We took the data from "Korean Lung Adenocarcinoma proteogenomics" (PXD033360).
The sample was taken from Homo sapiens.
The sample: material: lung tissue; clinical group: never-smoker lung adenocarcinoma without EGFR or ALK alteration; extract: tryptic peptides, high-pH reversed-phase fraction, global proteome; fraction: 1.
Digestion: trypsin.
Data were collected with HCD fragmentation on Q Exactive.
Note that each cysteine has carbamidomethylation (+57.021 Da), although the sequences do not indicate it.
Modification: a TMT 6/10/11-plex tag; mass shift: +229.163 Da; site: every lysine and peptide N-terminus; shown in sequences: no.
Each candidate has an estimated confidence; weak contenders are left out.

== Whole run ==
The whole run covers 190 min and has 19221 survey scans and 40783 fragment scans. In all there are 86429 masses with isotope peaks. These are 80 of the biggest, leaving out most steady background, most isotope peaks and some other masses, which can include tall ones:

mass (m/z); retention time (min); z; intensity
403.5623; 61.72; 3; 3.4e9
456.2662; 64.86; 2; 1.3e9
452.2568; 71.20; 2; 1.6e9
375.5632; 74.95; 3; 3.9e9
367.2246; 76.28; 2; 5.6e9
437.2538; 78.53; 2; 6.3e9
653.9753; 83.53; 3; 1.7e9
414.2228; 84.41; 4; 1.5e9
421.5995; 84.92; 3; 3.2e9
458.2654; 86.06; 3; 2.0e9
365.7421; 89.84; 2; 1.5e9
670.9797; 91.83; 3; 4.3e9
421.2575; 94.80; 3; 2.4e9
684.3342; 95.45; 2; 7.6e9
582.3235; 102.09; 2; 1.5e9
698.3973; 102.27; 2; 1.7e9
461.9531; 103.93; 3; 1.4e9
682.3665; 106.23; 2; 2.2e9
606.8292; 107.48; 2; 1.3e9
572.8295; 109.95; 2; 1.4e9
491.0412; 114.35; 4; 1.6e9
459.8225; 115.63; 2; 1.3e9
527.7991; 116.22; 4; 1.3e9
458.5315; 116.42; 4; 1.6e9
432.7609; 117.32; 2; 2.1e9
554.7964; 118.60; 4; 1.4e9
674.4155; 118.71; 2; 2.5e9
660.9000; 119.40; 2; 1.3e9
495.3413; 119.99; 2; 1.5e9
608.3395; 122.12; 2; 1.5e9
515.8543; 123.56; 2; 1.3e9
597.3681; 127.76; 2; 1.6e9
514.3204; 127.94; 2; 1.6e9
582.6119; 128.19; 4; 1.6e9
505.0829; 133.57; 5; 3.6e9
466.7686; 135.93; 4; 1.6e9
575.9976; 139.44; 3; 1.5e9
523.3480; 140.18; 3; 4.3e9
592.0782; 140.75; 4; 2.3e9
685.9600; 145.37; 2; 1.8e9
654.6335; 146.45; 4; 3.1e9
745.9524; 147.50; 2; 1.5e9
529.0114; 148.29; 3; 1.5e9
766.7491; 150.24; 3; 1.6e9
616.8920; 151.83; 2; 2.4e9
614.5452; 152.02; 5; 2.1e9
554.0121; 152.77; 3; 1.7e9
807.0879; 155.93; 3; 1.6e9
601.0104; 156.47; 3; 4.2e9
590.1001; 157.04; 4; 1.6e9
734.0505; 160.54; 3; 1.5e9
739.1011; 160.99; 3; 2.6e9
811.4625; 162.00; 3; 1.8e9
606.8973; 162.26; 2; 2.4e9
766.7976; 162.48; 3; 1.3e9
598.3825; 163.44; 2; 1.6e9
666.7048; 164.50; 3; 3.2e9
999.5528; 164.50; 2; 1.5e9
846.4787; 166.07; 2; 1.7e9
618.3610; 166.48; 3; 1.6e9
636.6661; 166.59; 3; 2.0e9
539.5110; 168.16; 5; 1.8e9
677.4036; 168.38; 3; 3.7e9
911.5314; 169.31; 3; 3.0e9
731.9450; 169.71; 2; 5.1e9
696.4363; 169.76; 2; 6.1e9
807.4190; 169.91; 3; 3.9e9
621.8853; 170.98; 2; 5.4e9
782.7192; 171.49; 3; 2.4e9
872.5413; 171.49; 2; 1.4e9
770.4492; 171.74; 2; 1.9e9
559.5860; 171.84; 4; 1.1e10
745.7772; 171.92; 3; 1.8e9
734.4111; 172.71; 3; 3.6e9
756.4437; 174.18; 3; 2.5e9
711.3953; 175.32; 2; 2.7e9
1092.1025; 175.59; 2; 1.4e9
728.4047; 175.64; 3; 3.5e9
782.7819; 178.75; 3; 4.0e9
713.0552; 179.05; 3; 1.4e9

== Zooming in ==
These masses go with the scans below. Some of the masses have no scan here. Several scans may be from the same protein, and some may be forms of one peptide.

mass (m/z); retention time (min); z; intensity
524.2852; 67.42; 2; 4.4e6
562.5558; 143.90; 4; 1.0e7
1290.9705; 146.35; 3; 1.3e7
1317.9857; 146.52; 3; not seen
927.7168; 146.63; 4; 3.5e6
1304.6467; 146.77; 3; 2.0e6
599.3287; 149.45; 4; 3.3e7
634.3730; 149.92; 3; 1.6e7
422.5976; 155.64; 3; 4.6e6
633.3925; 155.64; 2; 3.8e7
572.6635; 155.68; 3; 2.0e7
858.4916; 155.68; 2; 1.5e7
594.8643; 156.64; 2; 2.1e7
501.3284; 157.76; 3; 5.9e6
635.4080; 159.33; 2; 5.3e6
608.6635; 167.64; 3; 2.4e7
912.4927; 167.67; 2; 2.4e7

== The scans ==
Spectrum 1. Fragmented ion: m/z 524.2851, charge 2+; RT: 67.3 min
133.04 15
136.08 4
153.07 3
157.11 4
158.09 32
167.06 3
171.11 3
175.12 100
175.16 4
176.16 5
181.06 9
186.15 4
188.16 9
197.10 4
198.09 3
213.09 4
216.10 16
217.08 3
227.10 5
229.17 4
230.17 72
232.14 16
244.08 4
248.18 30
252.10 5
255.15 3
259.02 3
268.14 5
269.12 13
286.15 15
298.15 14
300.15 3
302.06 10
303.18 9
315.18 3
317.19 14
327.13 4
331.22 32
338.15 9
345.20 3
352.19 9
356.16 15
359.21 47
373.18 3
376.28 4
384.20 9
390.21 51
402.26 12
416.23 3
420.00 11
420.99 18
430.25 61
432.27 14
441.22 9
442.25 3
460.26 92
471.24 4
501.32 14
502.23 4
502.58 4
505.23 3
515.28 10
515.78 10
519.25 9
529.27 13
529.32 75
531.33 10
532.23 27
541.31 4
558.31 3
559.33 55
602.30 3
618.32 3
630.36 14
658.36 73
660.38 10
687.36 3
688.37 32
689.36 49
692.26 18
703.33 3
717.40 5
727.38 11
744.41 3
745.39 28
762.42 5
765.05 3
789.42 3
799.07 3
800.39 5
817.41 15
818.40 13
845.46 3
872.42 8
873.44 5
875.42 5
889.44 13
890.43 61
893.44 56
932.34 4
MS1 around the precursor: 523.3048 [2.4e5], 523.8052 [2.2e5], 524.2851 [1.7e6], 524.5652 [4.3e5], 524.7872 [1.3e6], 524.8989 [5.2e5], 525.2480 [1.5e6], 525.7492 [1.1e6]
First choice: EAVESQR
Reliability: near certain
From: Alpha-taxilin (TXLNA, P40222)
Assignments: 175.12 (y1), 529.32 (b3), 658.36 (b4), 230.17 (intact tag), 430.25 (b2), 390.21 (y3), 689.36 (y6), 359.21 (b1), 158.09 (y1-NH3), 331.22 (a1), 745.39 (b5), 216.10 (internal SQ), 286.15 (y2-NH3), 501.32 (a3), 630.36 (a4), 402.26 (a2), 727.38 (b5-H2O), 515.78 (precursor-NH3++), 515.28 (precursor-H2O++), 303.18 (y2), 519.25 (y4), 717.40 (a5), 502.23 (y4-NH3), 157.11 (y1-H2O), 300.15 (internal AVE), 618.32 (y5), 198.09 (internal SQ-H2O), 217.08 (internal ES), 171.11 (internal AV), 373.18 (y3-NH3)

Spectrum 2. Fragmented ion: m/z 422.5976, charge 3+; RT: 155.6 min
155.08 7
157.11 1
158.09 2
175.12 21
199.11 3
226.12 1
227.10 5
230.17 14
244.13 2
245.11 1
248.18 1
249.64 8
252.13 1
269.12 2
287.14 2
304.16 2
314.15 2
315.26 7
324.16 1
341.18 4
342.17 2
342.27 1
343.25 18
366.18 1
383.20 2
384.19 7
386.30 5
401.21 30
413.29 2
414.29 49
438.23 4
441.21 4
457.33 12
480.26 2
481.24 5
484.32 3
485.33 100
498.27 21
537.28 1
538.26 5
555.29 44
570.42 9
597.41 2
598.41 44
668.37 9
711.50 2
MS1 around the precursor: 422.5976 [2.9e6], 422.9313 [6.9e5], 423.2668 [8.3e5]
First choice: LAALLGPPER
Reliability: near certain
From: UMP-CMP kinase 2, mitochondrial (CMPK2, Q5EBM0)
Assignments: 485.33 (b3), 414.29 (b2), 598.41 (b4), 555.29 (y5), 401.21 (y3), 175.12 (y1), 498.27 (y4), 343.25 (b1), 230.17 (intact tag), 457.33 (a3), 668.37 (y6), 570.42 (a4), 249.64 (y4++), 155.08 (internal GP), 315.26 (a1), 384.19 (y3-NH3), 227.10 (internal PE), 481.24 (y4-NH3), 538.26 (y5-NH3), 386.30 (a2), 199.11 (internal PE-CO), 287.14 (y2-NH3), 304.16 (y2), 711.50 (b5), 480.26 (y4-H2O), 158.09 (y1-NH3), 383.20 (y3-H2O), 252.13 (internal GPP), 324.16 (internal PPE), 537.28 (y5-H2O), 157.11 (y1-H2O)

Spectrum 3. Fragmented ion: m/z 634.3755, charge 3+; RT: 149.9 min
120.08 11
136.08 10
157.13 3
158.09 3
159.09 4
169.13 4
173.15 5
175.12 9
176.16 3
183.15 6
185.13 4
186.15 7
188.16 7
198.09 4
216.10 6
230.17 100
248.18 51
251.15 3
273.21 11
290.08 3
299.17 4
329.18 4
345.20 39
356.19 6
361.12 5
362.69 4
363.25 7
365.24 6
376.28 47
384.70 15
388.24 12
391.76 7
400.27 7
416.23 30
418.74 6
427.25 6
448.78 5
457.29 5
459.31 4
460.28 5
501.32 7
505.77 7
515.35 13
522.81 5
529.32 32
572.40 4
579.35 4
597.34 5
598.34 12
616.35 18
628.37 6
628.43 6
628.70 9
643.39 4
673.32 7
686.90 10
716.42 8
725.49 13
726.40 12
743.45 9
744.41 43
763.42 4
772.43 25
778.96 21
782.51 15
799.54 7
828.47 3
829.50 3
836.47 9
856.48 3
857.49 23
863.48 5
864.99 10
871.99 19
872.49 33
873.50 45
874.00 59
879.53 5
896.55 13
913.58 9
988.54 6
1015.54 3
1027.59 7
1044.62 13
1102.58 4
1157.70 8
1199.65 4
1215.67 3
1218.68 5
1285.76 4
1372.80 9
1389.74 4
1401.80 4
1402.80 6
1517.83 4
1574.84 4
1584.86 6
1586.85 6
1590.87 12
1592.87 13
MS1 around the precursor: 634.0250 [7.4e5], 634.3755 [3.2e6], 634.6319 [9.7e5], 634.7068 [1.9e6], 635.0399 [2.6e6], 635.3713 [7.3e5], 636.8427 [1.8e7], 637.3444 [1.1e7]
First choice: DALSQLMNGPIRK
Reliability: near certain
From: Retinoid-inducible serine carboxypeptidase (SCPEP1, Q9HB40)
Assignments: 230.17 (intact tag), 376.28 (y1), 744.41 (b5), 345.20 (b1), 529.32 (b3), 416.23 (b2), 857.49 (b6), 778.96 (y12++), 616.35 (b4), 782.51 (y5-NH3), 1044.62 (y7), 725.49 (y4-NH3), 896.55 (y6-NH3), 515.35 (y2-NH3), 388.24 (a2), 726.40 (b5-H2O), 598.34 (b4-H2O), 686.90 (y10++), 743.45 (y11++), 913.58 (y6), 1372.80 (y10), 628.70 (precursor-NH3+++), 1157.70 (y8), 716.42 (a5), 1027.59 (y7-NH3), 799.54 (y5), 501.32 (a3), 391.76 (y5-NH3++), 400.27 (y5++), 363.25 (y4-NH3++), 628.43 (y3-NH3), 988.54 (b7), 216.10 (internal SQ), 628.37 (precursor-H2O+++), 448.78 (y6-NH3++), 522.81 (y7++), 457.29 (y6++), 329.18 (internal LSQ), 643.39 (y9++), 763.42 (b12++), 1102.58 (b8), 579.35 (y8++), 198.09 (internal SQ-H2O), 1285.76 (y9), 185.13 (internal AL), 157.13 (internal AL-CO), 829.50 (a6)

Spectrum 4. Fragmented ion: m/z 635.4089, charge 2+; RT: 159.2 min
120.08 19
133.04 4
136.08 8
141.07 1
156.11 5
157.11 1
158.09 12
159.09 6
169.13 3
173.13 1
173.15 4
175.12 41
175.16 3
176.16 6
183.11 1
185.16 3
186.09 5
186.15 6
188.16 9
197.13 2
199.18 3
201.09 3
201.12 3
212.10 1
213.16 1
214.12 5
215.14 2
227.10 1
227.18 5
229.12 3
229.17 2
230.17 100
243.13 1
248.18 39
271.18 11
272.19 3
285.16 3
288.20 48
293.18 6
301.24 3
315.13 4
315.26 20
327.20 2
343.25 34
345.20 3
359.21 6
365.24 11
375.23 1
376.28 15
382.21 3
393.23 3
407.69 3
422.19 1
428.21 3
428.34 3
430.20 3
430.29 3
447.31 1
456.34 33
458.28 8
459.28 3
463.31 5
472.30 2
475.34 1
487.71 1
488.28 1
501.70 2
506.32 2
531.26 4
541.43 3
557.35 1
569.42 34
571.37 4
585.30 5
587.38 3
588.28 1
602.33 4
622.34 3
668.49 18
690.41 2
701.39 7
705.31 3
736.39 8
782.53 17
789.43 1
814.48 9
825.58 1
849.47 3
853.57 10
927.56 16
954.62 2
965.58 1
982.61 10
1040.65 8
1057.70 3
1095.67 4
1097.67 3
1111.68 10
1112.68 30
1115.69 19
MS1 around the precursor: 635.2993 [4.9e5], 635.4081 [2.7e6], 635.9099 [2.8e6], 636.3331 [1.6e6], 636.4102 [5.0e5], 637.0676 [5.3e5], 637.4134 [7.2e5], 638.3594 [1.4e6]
First choice: LLLVNAELR
Reliability: near certain
From: Rab-interacting lysosomal protein (RILP, Q96NA2)
Assignments: 230.17 (intact tag), 288.20 (y2), 175.12 (y1), 343.25 (b1), 569.42 (b3), 456.34 (b2), 315.26 (a1), 668.49 (b4), 782.53 (b5), 927.56 (y8), 158.09 (y1-NH3), 271.18 (y2-NH3), 982.61 (b7), 853.57 (b6), 814.48 (y7), 701.39 (y6), 214.12 (internal VN), 227.18 (internal LL), 585.30 (y5-NH3), 186.09 (internal NA), 315.13 (internal NAE), 602.33 (y5), 541.43 (a3), 199.18 (internal LL-CO), 428.21 (internal NAEL), 428.34 (a2), 185.16 (internal LV-CO), 201.09 (internal AE), 285.16 (internal VNA), 327.20 (internal LVN), 215.14 (internal EL-CO), 954.62 (a7), 157.11 (y1-H2O), 825.58 (a6), 488.28 (y4), 965.58 (b7-NH3), 243.13 (internal EL), 213.16 (internal LV)

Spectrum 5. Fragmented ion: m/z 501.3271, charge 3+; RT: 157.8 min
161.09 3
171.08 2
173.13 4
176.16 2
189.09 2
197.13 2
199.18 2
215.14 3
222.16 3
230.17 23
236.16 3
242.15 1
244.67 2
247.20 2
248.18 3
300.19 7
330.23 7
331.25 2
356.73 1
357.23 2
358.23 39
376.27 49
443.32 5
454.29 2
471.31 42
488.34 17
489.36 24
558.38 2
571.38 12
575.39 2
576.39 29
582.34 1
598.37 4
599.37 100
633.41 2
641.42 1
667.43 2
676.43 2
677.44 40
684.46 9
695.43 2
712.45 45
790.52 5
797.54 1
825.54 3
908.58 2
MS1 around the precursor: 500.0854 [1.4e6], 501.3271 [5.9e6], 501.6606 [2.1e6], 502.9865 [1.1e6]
First choice: QLQLITSLK
Reliability: near certain
From: Shootin-1 (SHTN1, A0MZ66)
Assignments: 599.37 (b3), 376.27 (y1), 712.45 (b4), 471.31 (b2), 677.44 (y4), 358.23 (b1), 576.39 (y3), 489.36 (y2), 230.17 (intact tag), 571.38 (a3), 684.46 (a4), 330.23 (a1), 443.32 (a2), 790.52 (y5), 215.14 (internal IT), 825.54 (b5), 161.09 (internal TS-CO), 695.43 (b4-NH3), 189.09 (internal TS), 171.08 (internal TS-H2O), 197.13 (internal IT-H2O), 908.58 (b6-H2O), 558.38 (y3-H2O), 454.29 (b2-NH3), 797.54 (a5), 242.15 (internal LQ), 582.34 (b3-NH3)

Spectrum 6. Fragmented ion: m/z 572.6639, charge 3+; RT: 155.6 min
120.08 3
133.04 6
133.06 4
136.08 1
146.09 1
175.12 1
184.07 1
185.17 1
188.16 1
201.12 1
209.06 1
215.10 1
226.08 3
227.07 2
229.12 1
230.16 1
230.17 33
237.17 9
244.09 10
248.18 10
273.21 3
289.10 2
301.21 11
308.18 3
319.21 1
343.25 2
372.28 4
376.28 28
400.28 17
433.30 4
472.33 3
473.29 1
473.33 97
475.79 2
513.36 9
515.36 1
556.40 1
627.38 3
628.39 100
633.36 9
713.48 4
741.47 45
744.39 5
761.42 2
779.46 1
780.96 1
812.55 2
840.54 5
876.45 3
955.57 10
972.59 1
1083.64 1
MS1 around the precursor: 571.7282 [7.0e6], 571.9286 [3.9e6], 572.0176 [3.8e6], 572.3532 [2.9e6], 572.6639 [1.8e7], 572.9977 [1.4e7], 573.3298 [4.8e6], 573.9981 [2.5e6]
First choice: AVLDLVDQCPK
Reliability: near certain
From: UMP-CMP kinase 2, mitochondrial (CMPK2, Q5EBM0)
Assignments: 628.39 (b4), 473.33 (y2), 741.47 (b5), 230.17 (intact tag), 376.28 (y1), 400.28 (b2), 301.21 (b1), 244.09 (internal DQ), 955.57 (b7), 513.36 (b3), 633.36 (y3), 237.17 (y2++), 133.04 (imm. C(cam)), 840.54 (b6), 744.39 (y4-NH3), 372.28 (a2), 713.48 (a5), 876.45 (y5), 273.21 (a1), 761.42 (y4), 812.55 (a6), 289.10 (internal QC), 215.10 (internal VD), 201.12 (internal LD-CO), 1083.64 (b8), 229.12 (internal LD)

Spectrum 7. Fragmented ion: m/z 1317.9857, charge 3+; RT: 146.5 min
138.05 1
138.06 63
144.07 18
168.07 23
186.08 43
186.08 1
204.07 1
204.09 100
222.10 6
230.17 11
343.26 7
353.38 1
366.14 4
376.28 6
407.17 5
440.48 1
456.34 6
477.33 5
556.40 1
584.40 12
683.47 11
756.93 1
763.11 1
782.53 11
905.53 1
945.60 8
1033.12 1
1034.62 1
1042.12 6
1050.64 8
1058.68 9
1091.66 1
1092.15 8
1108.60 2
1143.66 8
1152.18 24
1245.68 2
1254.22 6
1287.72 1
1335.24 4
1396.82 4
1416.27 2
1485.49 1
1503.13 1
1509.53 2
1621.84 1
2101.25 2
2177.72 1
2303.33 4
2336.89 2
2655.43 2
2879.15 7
First choice: LLQVVYLHSNNITK plus an N-glycan near 1851 Da; its composition is open, taking the precursor as the M+1 isotope peak
Reliability: very likely
From: Biglycan (BGN, P21810)
Assignments: 204.09 (ox HexNAc), 138.06 (ox HexNAc fragment), 186.08 (ox HexNAc-H2O), 1152.18 (Y1++), 168.07 (ox HexNAc-2H2O), 144.07 (ox HexNAc fragment), 584.40 (b3), 683.47 (b4), 230.17 (intact tag), 782.53 (b5), 1058.68 (b7), 945.60 (b6), 1050.64 (Y0++), 343.26 (b1), 376.28 (y1), 456.34 (b2), 477.33 (y2), 1396.82 (b10), 366.14 (ox HexHexNAc), 2303.33 (Y1), 556.40 (a3), 905.53 (y6)

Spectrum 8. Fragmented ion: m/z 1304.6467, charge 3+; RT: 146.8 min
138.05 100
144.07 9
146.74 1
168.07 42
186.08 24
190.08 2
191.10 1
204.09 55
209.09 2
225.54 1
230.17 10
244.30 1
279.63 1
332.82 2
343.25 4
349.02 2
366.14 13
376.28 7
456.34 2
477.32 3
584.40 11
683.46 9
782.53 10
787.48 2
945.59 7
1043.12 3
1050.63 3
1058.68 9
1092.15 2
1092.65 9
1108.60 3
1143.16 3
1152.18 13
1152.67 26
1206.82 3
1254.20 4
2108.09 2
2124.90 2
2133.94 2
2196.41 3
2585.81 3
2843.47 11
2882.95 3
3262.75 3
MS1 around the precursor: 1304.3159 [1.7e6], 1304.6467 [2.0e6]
First choice: LLQVVYLHSNNITK carrying about 1810 Da of N-glycan of unsettled composition, taking the precursor as the M+2 isotope peak
Reliability: very likely
From: Biglycan (BGN, P21810)
Assignments: 138.05 (ox HexNAc fragment), 204.09 (ox HexNAc), 168.07 (ox HexNAc-2H2O), 1152.67 (Y1++ isotope), 186.08 (ox HexNAc-H2O), 366.14 (ox HexHexNAc), 1152.18 (Y1++), 584.40 (b3), 230.17 (intact tag), 782.53 (b5), 144.07 (ox HexNAc fragment), 1058.68 (b7), 683.46 (b4), 376.28 (y1), 945.59 (b6), 343.25 (b1), 1050.63 (Y0++), 477.32 (y2), 456.34 (b2)

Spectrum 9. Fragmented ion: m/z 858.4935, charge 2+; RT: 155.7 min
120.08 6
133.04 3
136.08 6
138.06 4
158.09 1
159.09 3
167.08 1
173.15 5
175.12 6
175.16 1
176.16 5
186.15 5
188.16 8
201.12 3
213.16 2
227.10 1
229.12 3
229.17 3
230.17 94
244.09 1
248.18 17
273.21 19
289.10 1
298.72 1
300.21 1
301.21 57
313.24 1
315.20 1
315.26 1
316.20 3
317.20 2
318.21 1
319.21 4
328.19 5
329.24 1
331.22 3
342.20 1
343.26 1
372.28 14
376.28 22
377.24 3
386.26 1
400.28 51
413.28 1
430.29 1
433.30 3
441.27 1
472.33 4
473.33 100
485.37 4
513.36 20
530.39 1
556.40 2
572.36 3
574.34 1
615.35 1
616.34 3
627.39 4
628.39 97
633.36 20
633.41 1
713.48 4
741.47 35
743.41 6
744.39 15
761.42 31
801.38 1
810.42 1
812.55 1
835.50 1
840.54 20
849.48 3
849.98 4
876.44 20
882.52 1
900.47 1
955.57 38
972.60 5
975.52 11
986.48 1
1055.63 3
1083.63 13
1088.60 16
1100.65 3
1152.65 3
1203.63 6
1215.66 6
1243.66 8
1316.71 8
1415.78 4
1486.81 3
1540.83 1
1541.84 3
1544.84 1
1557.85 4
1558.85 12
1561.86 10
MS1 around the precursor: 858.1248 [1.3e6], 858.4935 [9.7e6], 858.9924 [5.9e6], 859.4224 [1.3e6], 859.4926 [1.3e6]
The same neutral mass as scan 6, in a different charge state and at about the same time. The peaks in common include that scan's b6, b7, b8, y1, y2, y3, y4 and y5.
First choice: AVLDLVDQCPK
Reliability: near certain
From: UMP-CMP kinase 2, mitochondrial (CMPK2, Q5EBM0)
Assignments: 473.33 (y2), 628.39 (b4), 230.17 (intact tag), 301.21 (b1), 400.28 (b2), 955.57 (b7), 741.47 (b5), 761.42 (y4), 376.28 (y1), 633.36 (y3), 513.36 (b3), 840.54 (b6), 876.44 (y5), 273.21 (a1), 1088.60 (y7), 744.39 (y4-NH3), 372.28 (a2), 1083.63 (b8), 975.52 (y6), 1243.66 (b9), 1316.71 (y9), 1215.66 (a9), 1203.63 (y8), 743.41 (y4-H2O), 328.19 (internal VLD), 849.98 (precursor-NH3++), 713.48 (a5), 1415.78 (y10), 485.37 (a3), 1055.63 (a8), 849.48 (precursor-H2O++), 201.12 (internal LD-CO), 133.04 (imm. C(cam)), 616.34 (y3-NH3), 229.12 (internal LD), 213.16 (internal VL), 244.09 (internal DQ), 615.35 (y3-H2O), 812.55 (a6), 342.20 (internal LDL), 441.27 (internal VLDL), 289.10 (internal QC)

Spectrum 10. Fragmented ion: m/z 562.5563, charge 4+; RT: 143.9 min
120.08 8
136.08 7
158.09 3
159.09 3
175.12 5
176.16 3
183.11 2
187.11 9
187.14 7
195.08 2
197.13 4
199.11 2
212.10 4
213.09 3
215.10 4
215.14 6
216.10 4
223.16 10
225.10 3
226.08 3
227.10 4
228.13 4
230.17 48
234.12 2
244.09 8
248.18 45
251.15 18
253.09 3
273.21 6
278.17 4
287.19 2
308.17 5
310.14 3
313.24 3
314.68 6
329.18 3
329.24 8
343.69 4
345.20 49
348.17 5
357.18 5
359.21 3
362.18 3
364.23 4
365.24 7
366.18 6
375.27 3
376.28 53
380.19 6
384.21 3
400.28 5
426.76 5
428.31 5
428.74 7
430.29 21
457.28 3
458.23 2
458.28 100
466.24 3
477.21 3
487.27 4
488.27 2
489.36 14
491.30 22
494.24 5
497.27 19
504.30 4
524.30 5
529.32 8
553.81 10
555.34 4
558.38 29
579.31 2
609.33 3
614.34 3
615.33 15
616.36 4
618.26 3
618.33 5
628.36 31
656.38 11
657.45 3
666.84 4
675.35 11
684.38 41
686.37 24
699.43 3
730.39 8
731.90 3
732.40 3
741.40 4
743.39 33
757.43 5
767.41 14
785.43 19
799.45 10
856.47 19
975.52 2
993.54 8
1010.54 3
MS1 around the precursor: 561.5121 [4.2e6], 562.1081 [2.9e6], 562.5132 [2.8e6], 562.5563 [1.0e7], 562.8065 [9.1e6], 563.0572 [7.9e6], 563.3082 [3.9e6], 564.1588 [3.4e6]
First choice: DLPETLNELHLDHN[+0.9840]K
Reliability: near certain
From: Biglycan (BGN, P21810)
Assignments: 458.28 (b2), 376.28 (y1), 345.20 (b1), 230.17 (intact tag), 684.38 (b4), 743.39 (y4), 628.36 (y3), 491.30 (y2), 430.29 (a2), 856.47 (y5), 785.43 (b5), 497.27 (y6++), 251.15 (internal LH), 767.41 (b5-H2O), 675.35 (y9++), 656.38 (a4), 223.16 (internal LH-CO), 553.81 (y7++), 993.54 (y6), 244.09 (internal NE), 187.14 (internal TL-CO), 428.74 (y5++), 366.18 (internal HLD), 314.68 (y3++), 215.14 (internal TL), 380.19 (internal ELH), 757.43 (a5), 357.18 (internal LNE), 618.33 (y8++), 494.24 (internal NELH), 555.34 (b3), 227.10 (internal PE), 364.23 (internal LHL), 228.13 (internal LN), 197.13 (internal TL-H2O), 666.84 (y9-NH3++), 216.10 (internal NE-CO), 226.08 (internal NE-H2O), 732.40 (y10++ isotope), 609.33 (y8-H2O++), 731.90 (y10++), 225.10 (internal DH-CO), 362.18 (internal ELH-H2O), 253.09 (internal DH), 329.18 (internal TLN), 199.11 (internal PE-CO), 975.52 (y6-H2O), 488.27 (y10+++)

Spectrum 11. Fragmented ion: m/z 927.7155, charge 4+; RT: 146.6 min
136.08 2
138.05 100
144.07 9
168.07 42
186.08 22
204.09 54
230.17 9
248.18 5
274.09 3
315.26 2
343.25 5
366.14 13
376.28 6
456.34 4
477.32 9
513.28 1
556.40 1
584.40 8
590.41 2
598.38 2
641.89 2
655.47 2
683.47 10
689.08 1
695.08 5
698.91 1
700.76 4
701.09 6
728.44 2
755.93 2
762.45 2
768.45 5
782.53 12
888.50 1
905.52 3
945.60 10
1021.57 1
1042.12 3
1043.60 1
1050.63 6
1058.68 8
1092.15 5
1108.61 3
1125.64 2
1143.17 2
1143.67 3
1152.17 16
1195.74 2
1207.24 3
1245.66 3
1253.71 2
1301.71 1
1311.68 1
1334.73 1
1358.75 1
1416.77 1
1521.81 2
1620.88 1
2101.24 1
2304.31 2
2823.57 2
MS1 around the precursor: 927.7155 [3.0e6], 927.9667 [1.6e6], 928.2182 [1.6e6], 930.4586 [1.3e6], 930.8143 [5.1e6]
First choice: LLQVVYLHSNNITK carrying about 1607 Da of N-glycan of unsettled composition, taking the precursor as the M+1 isotope peak
Reliability: very likely
From: Biglycan (BGN, P21810)
Assignments: 138.05 (ox HexNAc fragment), 204.09 (ox HexNAc), 168.07 (ox HexNAc-2H2O), 186.08 (ox HexNAc-H2O), 1152.17 (Y1++), 366.14 (ox HexHexNAc), 782.53 (b5), 945.60 (b6), 683.47 (b4), 144.07 (ox HexNAc fragment), 477.32 (y2), 230.17 (intact tag), 584.40 (b3), 1058.68 (b7), 1050.63 (Y0++), 701.09 (Y0+++ isotope), 376.28 (y1), 343.25 (b1), 768.45 (Y1+++), 700.76 (Y0+++), 456.34 (b2), 905.52 (y6), 136.08 (imm. Y), 1253.71 (Y2++), 641.89 (b9++), 315.26 (a1), 590.41 (y3), 1195.74 (b8), 755.93 (b11++), 598.38 (b8++), 655.47 (a4), 888.50 (y6-NH3), 1301.71 (y9-NH3), 556.40 (a3), 1334.73 (Y3++), 698.91 (b10++), 513.28 (y7-NH3++)

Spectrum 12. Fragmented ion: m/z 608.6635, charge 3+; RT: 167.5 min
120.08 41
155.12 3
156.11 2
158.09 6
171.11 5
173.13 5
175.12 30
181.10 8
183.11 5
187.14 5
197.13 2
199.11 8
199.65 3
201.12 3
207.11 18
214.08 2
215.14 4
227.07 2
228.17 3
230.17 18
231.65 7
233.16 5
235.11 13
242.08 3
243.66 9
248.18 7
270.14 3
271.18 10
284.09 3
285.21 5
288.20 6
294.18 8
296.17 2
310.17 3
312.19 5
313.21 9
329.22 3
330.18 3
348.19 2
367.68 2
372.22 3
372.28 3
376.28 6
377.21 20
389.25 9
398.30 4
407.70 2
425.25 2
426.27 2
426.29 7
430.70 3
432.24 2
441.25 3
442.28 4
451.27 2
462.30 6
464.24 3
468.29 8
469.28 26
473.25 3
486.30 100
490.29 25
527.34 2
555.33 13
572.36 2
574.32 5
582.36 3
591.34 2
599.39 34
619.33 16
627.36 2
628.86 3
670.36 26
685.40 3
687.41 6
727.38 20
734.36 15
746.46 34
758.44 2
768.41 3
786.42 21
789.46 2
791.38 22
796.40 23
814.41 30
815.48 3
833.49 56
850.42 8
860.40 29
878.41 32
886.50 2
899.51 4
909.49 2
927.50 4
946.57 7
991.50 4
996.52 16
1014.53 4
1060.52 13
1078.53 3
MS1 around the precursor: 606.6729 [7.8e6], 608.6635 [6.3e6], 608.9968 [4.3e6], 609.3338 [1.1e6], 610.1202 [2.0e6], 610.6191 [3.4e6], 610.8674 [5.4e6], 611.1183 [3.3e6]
First choice: M[+15.9949]IEN[+0.9840]GSLSFLPTLR
Reliability: near certain
From: Biglycan (BGN, P21810)
Assignments: 486.30 (y4), 833.49 (y7), 120.08 (imm. F), 746.46 (y6), 599.39 (y5), 878.41 (b6), 175.12 (y1), 814.41 (b6-CH4SO), 860.40 (b6-H2O), 670.36 (b4-CH4SO), 469.28 (y4-NH3), 490.29 (b2), 791.38 (b5), 727.38 (b5-CH4SO), 377.21 (b1), 230.17 (intact tag), 207.11 (internal SF-CO), 619.33 (b3), 734.36 (b4), 555.33 (b3-CH4SO), 1060.52 (b8-H2O), 235.11 (internal SF), 271.18 (y2-NH3), 243.66 (y4++), 389.25 (y3), 468.29 (y4-H2O), 850.42 (a6), 199.11 (internal PT), 181.10 (internal PT-H2O), 294.18 (internal LPT-H2O), 426.29 (b2-CH4SO), 946.57 (y8), 462.30 (a2), 158.09 (y1-NH3), 288.20 (y2), 171.11 (internal PT-CO), 183.11 (internal SL-H2O), 173.13 (internal SL-CO), 187.14 (internal TL-CO), 312.19 (internal LPT), 1014.53 (b8-CH4SO), 215.14 (internal TL), 927.50 (b7-CH4SO), 991.50 (b7), 582.36 (y5-NH3), 201.12 (internal SL), 372.22 (y3-NH3), 1078.53 (b8), 330.18 (internal LSF-H2O), 815.48 (y7-H2O), 197.13 (internal TL-H2O), 348.19 (internal LSF), 591.34 (a3)

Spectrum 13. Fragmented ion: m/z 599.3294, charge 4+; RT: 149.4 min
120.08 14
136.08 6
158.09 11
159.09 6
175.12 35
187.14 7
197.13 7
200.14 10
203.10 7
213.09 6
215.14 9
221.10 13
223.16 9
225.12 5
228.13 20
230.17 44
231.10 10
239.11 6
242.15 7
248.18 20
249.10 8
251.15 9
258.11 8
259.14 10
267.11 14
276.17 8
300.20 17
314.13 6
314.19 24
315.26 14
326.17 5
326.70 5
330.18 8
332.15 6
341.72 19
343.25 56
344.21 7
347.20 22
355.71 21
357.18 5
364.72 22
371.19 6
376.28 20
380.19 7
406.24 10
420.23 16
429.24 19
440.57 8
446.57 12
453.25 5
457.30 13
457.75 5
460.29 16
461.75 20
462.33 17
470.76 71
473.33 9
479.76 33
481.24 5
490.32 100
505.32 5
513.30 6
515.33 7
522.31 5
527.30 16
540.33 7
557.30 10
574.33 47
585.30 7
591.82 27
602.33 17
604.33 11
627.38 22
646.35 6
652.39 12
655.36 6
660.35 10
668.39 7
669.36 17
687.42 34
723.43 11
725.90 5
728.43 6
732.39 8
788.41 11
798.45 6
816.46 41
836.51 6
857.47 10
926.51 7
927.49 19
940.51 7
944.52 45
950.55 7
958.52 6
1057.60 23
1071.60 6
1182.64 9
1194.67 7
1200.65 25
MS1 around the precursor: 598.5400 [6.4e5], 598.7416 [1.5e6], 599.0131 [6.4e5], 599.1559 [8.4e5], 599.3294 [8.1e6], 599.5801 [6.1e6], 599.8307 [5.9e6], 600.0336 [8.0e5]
First choice: LFHTETLEHLQEINIATR
Reliability: near certain
From: Rho guanine nucleotide exchange factor 10-like protein (ARHGEF10L, Q9HCE6)
Assignments: 490.32 (b2), 470.76 (b6-H2O++), 343.25 (b1), 574.33 (y5), 944.52 (y8), 230.17 (intact tag), 816.46 (y7), 175.12 (y1), 687.42 (y6), 479.76 (b6++), 591.82 (b8-H2O++), 1200.65 (b8), 314.19 (b3++), 1057.60 (y9), 627.38 (b3), 364.72 (b4++), 347.20 (y3), 355.71 (b4-H2O++), 228.13 (internal IN), 927.49 (y8-NH3), 429.24 (b5++), 462.33 (a2), 669.36 (b9++), 420.23 (b5-H2O++), 460.29 (y4), 527.30 (b7-H2O++), 315.26 (a1), 120.08 (imm. F), 267.11 (internal EH), 221.10 (internal HT-H2O), 446.57 (b9+++), 158.09 (y1-NH3), 200.14 (internal IN-CO), 231.10 (internal TE), 857.47 (b5), 557.30 (y5-NH3), 660.35 (b9-H2O++), 259.14 (y2-NH3), 251.15 (internal HL), 1182.64 (b8-H2O), 215.14 (internal TL), 223.16 (internal HL-CO), 276.17 (y2), 258.11 (internal QE), 330.18 (y3-NH3), 249.10 (internal EH-H2O), 940.51 (b6-H2O), 187.14 (internal TL-CO), 242.15 (internal LQ), 203.10 (internal TE-CO), 197.13 (internal TL-H2O), 344.21 (y6++), 380.19 (internal LEH), 926.51 (y8-H2O), 798.45 (y7-H2O), 1071.60 (b7), 213.09 (internal TE-H2O), 958.52 (b6), 728.43 (b4), 239.11 (internal HT), 314.13 (internal TET-H2O), 371.19 (internal LQE), 332.15 (internal TET), 481.24 (internal TLEH), 725.90 (b10++), 357.18 (internal EIN)

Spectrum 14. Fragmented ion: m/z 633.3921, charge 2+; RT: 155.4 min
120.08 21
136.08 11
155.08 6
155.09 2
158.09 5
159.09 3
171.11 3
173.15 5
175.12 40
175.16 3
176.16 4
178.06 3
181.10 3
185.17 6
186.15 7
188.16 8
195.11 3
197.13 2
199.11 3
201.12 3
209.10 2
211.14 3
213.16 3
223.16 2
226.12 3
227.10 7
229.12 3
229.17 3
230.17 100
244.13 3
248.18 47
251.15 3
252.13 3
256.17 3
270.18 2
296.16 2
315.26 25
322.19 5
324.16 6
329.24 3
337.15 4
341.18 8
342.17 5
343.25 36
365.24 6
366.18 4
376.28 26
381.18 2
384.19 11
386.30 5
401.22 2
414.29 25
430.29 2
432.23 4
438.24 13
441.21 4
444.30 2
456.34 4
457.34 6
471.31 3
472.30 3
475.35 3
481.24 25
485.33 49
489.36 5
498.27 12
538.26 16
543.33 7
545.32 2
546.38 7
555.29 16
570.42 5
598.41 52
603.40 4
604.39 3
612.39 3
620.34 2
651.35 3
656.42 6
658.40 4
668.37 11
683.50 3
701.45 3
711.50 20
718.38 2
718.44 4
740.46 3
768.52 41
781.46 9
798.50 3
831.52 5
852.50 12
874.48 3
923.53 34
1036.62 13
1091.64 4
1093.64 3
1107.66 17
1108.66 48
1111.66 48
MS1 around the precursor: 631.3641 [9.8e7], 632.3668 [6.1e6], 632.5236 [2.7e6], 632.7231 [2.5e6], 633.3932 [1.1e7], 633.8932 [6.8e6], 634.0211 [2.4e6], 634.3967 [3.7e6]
The same neutral mass as scan 2, in a different charge state and at about the same time. Recurring here: that scan's b3, b4, b5, y1, y3, y4, y5 and y6.
First choice: LAALLGPPER
Reliability: near certain
From: UMP-CMP kinase 2, mitochondrial (CMPK2, Q5EBM0)
Assignments: 230.17 (intact tag), 598.41 (b4), 485.33 (b3), 768.52 (b6), 175.12 (y1), 343.25 (b1), 923.53 (y9), 414.29 (b2), 481.24 (y4-NH3), 315.26 (a1), 711.50 (b5), 555.29 (y5), 538.26 (y5-NH3), 852.50 (y8), 498.27 (y4), 384.19 (y3-NH3), 668.37 (y6), 781.46 (y7), 227.10 (internal PE), 155.08 (internal GP), 457.34 (a3), 324.16 (internal PPE), 158.09 (y1-NH3), 570.42 (a4), 386.30 (a2), 199.11 (internal PE-CO), 256.17 (internal AAL), 171.11 (internal LG), 195.11 (internal PP), 252.13 (internal GPP), 651.35 (y6-NH3), 683.50 (a5), 381.18 (internal GPPE), 401.22 (y3)

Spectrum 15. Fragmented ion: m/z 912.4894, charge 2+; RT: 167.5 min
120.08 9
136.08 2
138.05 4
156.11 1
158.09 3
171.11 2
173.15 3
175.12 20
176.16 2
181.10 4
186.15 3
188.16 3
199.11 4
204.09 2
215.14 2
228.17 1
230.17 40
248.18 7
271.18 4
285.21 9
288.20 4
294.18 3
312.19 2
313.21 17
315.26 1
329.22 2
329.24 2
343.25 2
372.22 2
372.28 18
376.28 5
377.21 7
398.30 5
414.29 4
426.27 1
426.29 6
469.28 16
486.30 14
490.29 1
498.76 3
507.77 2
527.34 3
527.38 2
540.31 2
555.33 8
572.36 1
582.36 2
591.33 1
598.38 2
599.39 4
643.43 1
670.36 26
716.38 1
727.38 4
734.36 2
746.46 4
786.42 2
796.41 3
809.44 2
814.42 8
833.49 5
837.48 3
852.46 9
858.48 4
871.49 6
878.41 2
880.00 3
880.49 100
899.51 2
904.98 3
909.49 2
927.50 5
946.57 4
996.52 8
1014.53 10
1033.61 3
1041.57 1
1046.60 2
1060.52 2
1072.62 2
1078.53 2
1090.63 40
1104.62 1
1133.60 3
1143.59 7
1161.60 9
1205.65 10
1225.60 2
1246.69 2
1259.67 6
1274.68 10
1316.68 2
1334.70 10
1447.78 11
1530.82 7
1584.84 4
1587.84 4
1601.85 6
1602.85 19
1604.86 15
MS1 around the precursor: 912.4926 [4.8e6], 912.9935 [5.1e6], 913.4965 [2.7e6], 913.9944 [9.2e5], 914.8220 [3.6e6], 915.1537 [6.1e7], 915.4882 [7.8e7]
The same neutral mass as scan 12, at another charge and at about the same time. Recurring here: that scan's b8, y1, y2, y4, y5, y6, y7 and y8.
First choice: M[+15.9949]IEN[+0.9840]GSLSFLPTLR
Reliability: near certain
From: Biglycan (BGN, P21810)
Assignments: 880.49 (precursor-CH4SO++), 1090.63 (y10), 230.17 (intact tag), 670.36 (b4-CH4SO), 175.12 (y1), 469.28 (y4-NH3), 486.30 (y4), 1447.78 (y13), 1274.68 (b10-CH4SO), 1205.65 (y11), 1334.70 (y12), 1014.53 (b8-CH4SO), 1161.60 (b9-CH4SO), 120.08 (imm. F), 814.42 (b6-CH4SO), 555.33 (b3-CH4SO), 377.21 (b1), 426.29 (b2-CH4SO), 927.50 (b7-CH4SO), 833.49 (y7), 599.39 (y5), 271.18 (y2-NH3), 946.57 (y8), 746.46 (y6), 288.20 (y2), 727.38 (b5-CH4SO), 158.09 (y1-NH3), 294.18 (internal LPT-H2O), 1033.61 (y9), 878.41 (b6), 372.22 (y3-NH3), 734.36 (b4), 1078.53 (b8), 1316.68 (y12-H2O), 1060.52 (b8-H2O), 1072.62 (y10-H2O), 312.19 (internal LPT), 582.36 (y5-NH3), 1225.60 (b9), 490.29 (b2), 591.33 (a3)

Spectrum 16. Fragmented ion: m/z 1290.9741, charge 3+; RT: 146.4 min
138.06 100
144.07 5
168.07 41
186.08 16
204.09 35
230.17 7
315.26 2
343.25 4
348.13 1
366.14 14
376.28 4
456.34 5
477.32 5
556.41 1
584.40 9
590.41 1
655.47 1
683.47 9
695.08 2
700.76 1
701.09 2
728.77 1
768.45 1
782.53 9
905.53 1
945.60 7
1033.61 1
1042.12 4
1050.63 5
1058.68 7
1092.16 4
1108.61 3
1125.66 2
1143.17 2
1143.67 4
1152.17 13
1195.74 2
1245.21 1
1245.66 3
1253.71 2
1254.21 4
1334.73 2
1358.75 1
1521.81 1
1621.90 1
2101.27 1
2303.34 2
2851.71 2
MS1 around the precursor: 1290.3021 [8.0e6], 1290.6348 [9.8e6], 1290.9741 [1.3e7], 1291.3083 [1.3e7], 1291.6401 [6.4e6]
First choice: LLQVVYLHSNNITK carrying about 1769 Da of N-glycan of unsettled composition, taking the precursor as the M+2 isotope peak
Reliability: very likely
From: Biglycan (BGN, P21810)
Assignments: 138.06 (ox HexNAc fragment), 168.07 (ox HexNAc-2H2O), 204.09 (ox HexNAc), 186.08 (ox HexNAc-H2O), 366.14 (ox HexHexNAc), 1152.17 (Y1++), 782.53 (b5), 683.47 (b4), 584.40 (b3), 945.60 (b6), 1058.68 (b7), 230.17 (intact tag), 477.32 (y2), 1050.63 (Y0++), 456.34 (b2), 144.07 (ox HexNAc fragment), 343.25 (b1), 1254.21 (Y2++ isotope), 376.28 (y1), 1253.71 (Y2++), 2303.34 (Y1), 315.26 (a1), 1334.73 (Y3++), 701.09 (Y0+++ isotope), 1195.74 (b8), 655.47 (a4), 905.53 (y6), 590.41 (y3), 556.41 (a3), 700.76 (Y0+++), 768.45 (Y1+++)

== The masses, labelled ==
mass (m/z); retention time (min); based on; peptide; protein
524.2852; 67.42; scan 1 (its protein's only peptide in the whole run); EAVESQR; TXLNA (rests on one peptide)
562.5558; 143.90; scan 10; DLPETLNELHLDHN[+0.9840]K; BGN
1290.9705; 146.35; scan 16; LLQVVYLHSNNITK carrying about 1769 Da of N-glycan of unsettled composition, taking the precursor as the M+2 isotope peak; BGN
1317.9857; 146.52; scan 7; LLQVVYLHSNNITK with an N-glycan of about 1851 Da, composition not settled, taking the precursor as the M+1 isotope peak; BGN
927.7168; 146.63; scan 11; LLQVVYLHSNNITK with an N-glycan of about 1607 Da, composition not settled, taking the precursor as the M+1 isotope peak; BGN
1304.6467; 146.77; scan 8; LLQVVYLHSNNITK plus an N-glycan near 1810 Da; its composition is open, taking the precursor as the M+2 isotope peak; BGN
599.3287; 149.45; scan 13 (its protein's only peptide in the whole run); LFHTETLEHLQEINIATR; ARHGEF10L (rests on one peptide)
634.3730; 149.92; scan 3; DALSQLMNGPIRK; SCPEP1
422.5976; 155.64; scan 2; LAALLGPPER; CMPK2
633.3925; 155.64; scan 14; LAALLGPPER; CMPK2
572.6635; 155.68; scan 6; AVLDLVDQCPK; CMPK2
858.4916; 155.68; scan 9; AVLDLVDQCPK; CMPK2
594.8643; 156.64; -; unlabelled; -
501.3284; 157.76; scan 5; QLQLITSLK; SHTN1
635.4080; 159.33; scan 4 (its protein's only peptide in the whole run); LLLVNAELR; RILP (rests on one peptide)
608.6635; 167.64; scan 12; M[+15.9949]IEN[+0.9840]GSLSFLPTLR; BGN
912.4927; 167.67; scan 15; M[+15.9949]IEN[+0.9840]GSLSFLPTLR; BGN

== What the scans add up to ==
- Scans 2, 6, 9 and 14: 2 peptides of UMP-CMP kinase 2, mitochondrial (CMPK2, Q5EBM0). These scans cover residues 62-71 and 235-245 of its 449 residues.
- Scans 7, 8, 10, 11, 12, 15 and 16: 3 peptides of Biglycan (BGN, P21810). These scans cover residues 226-240, 267-280 and 301-314 of its 368 residues.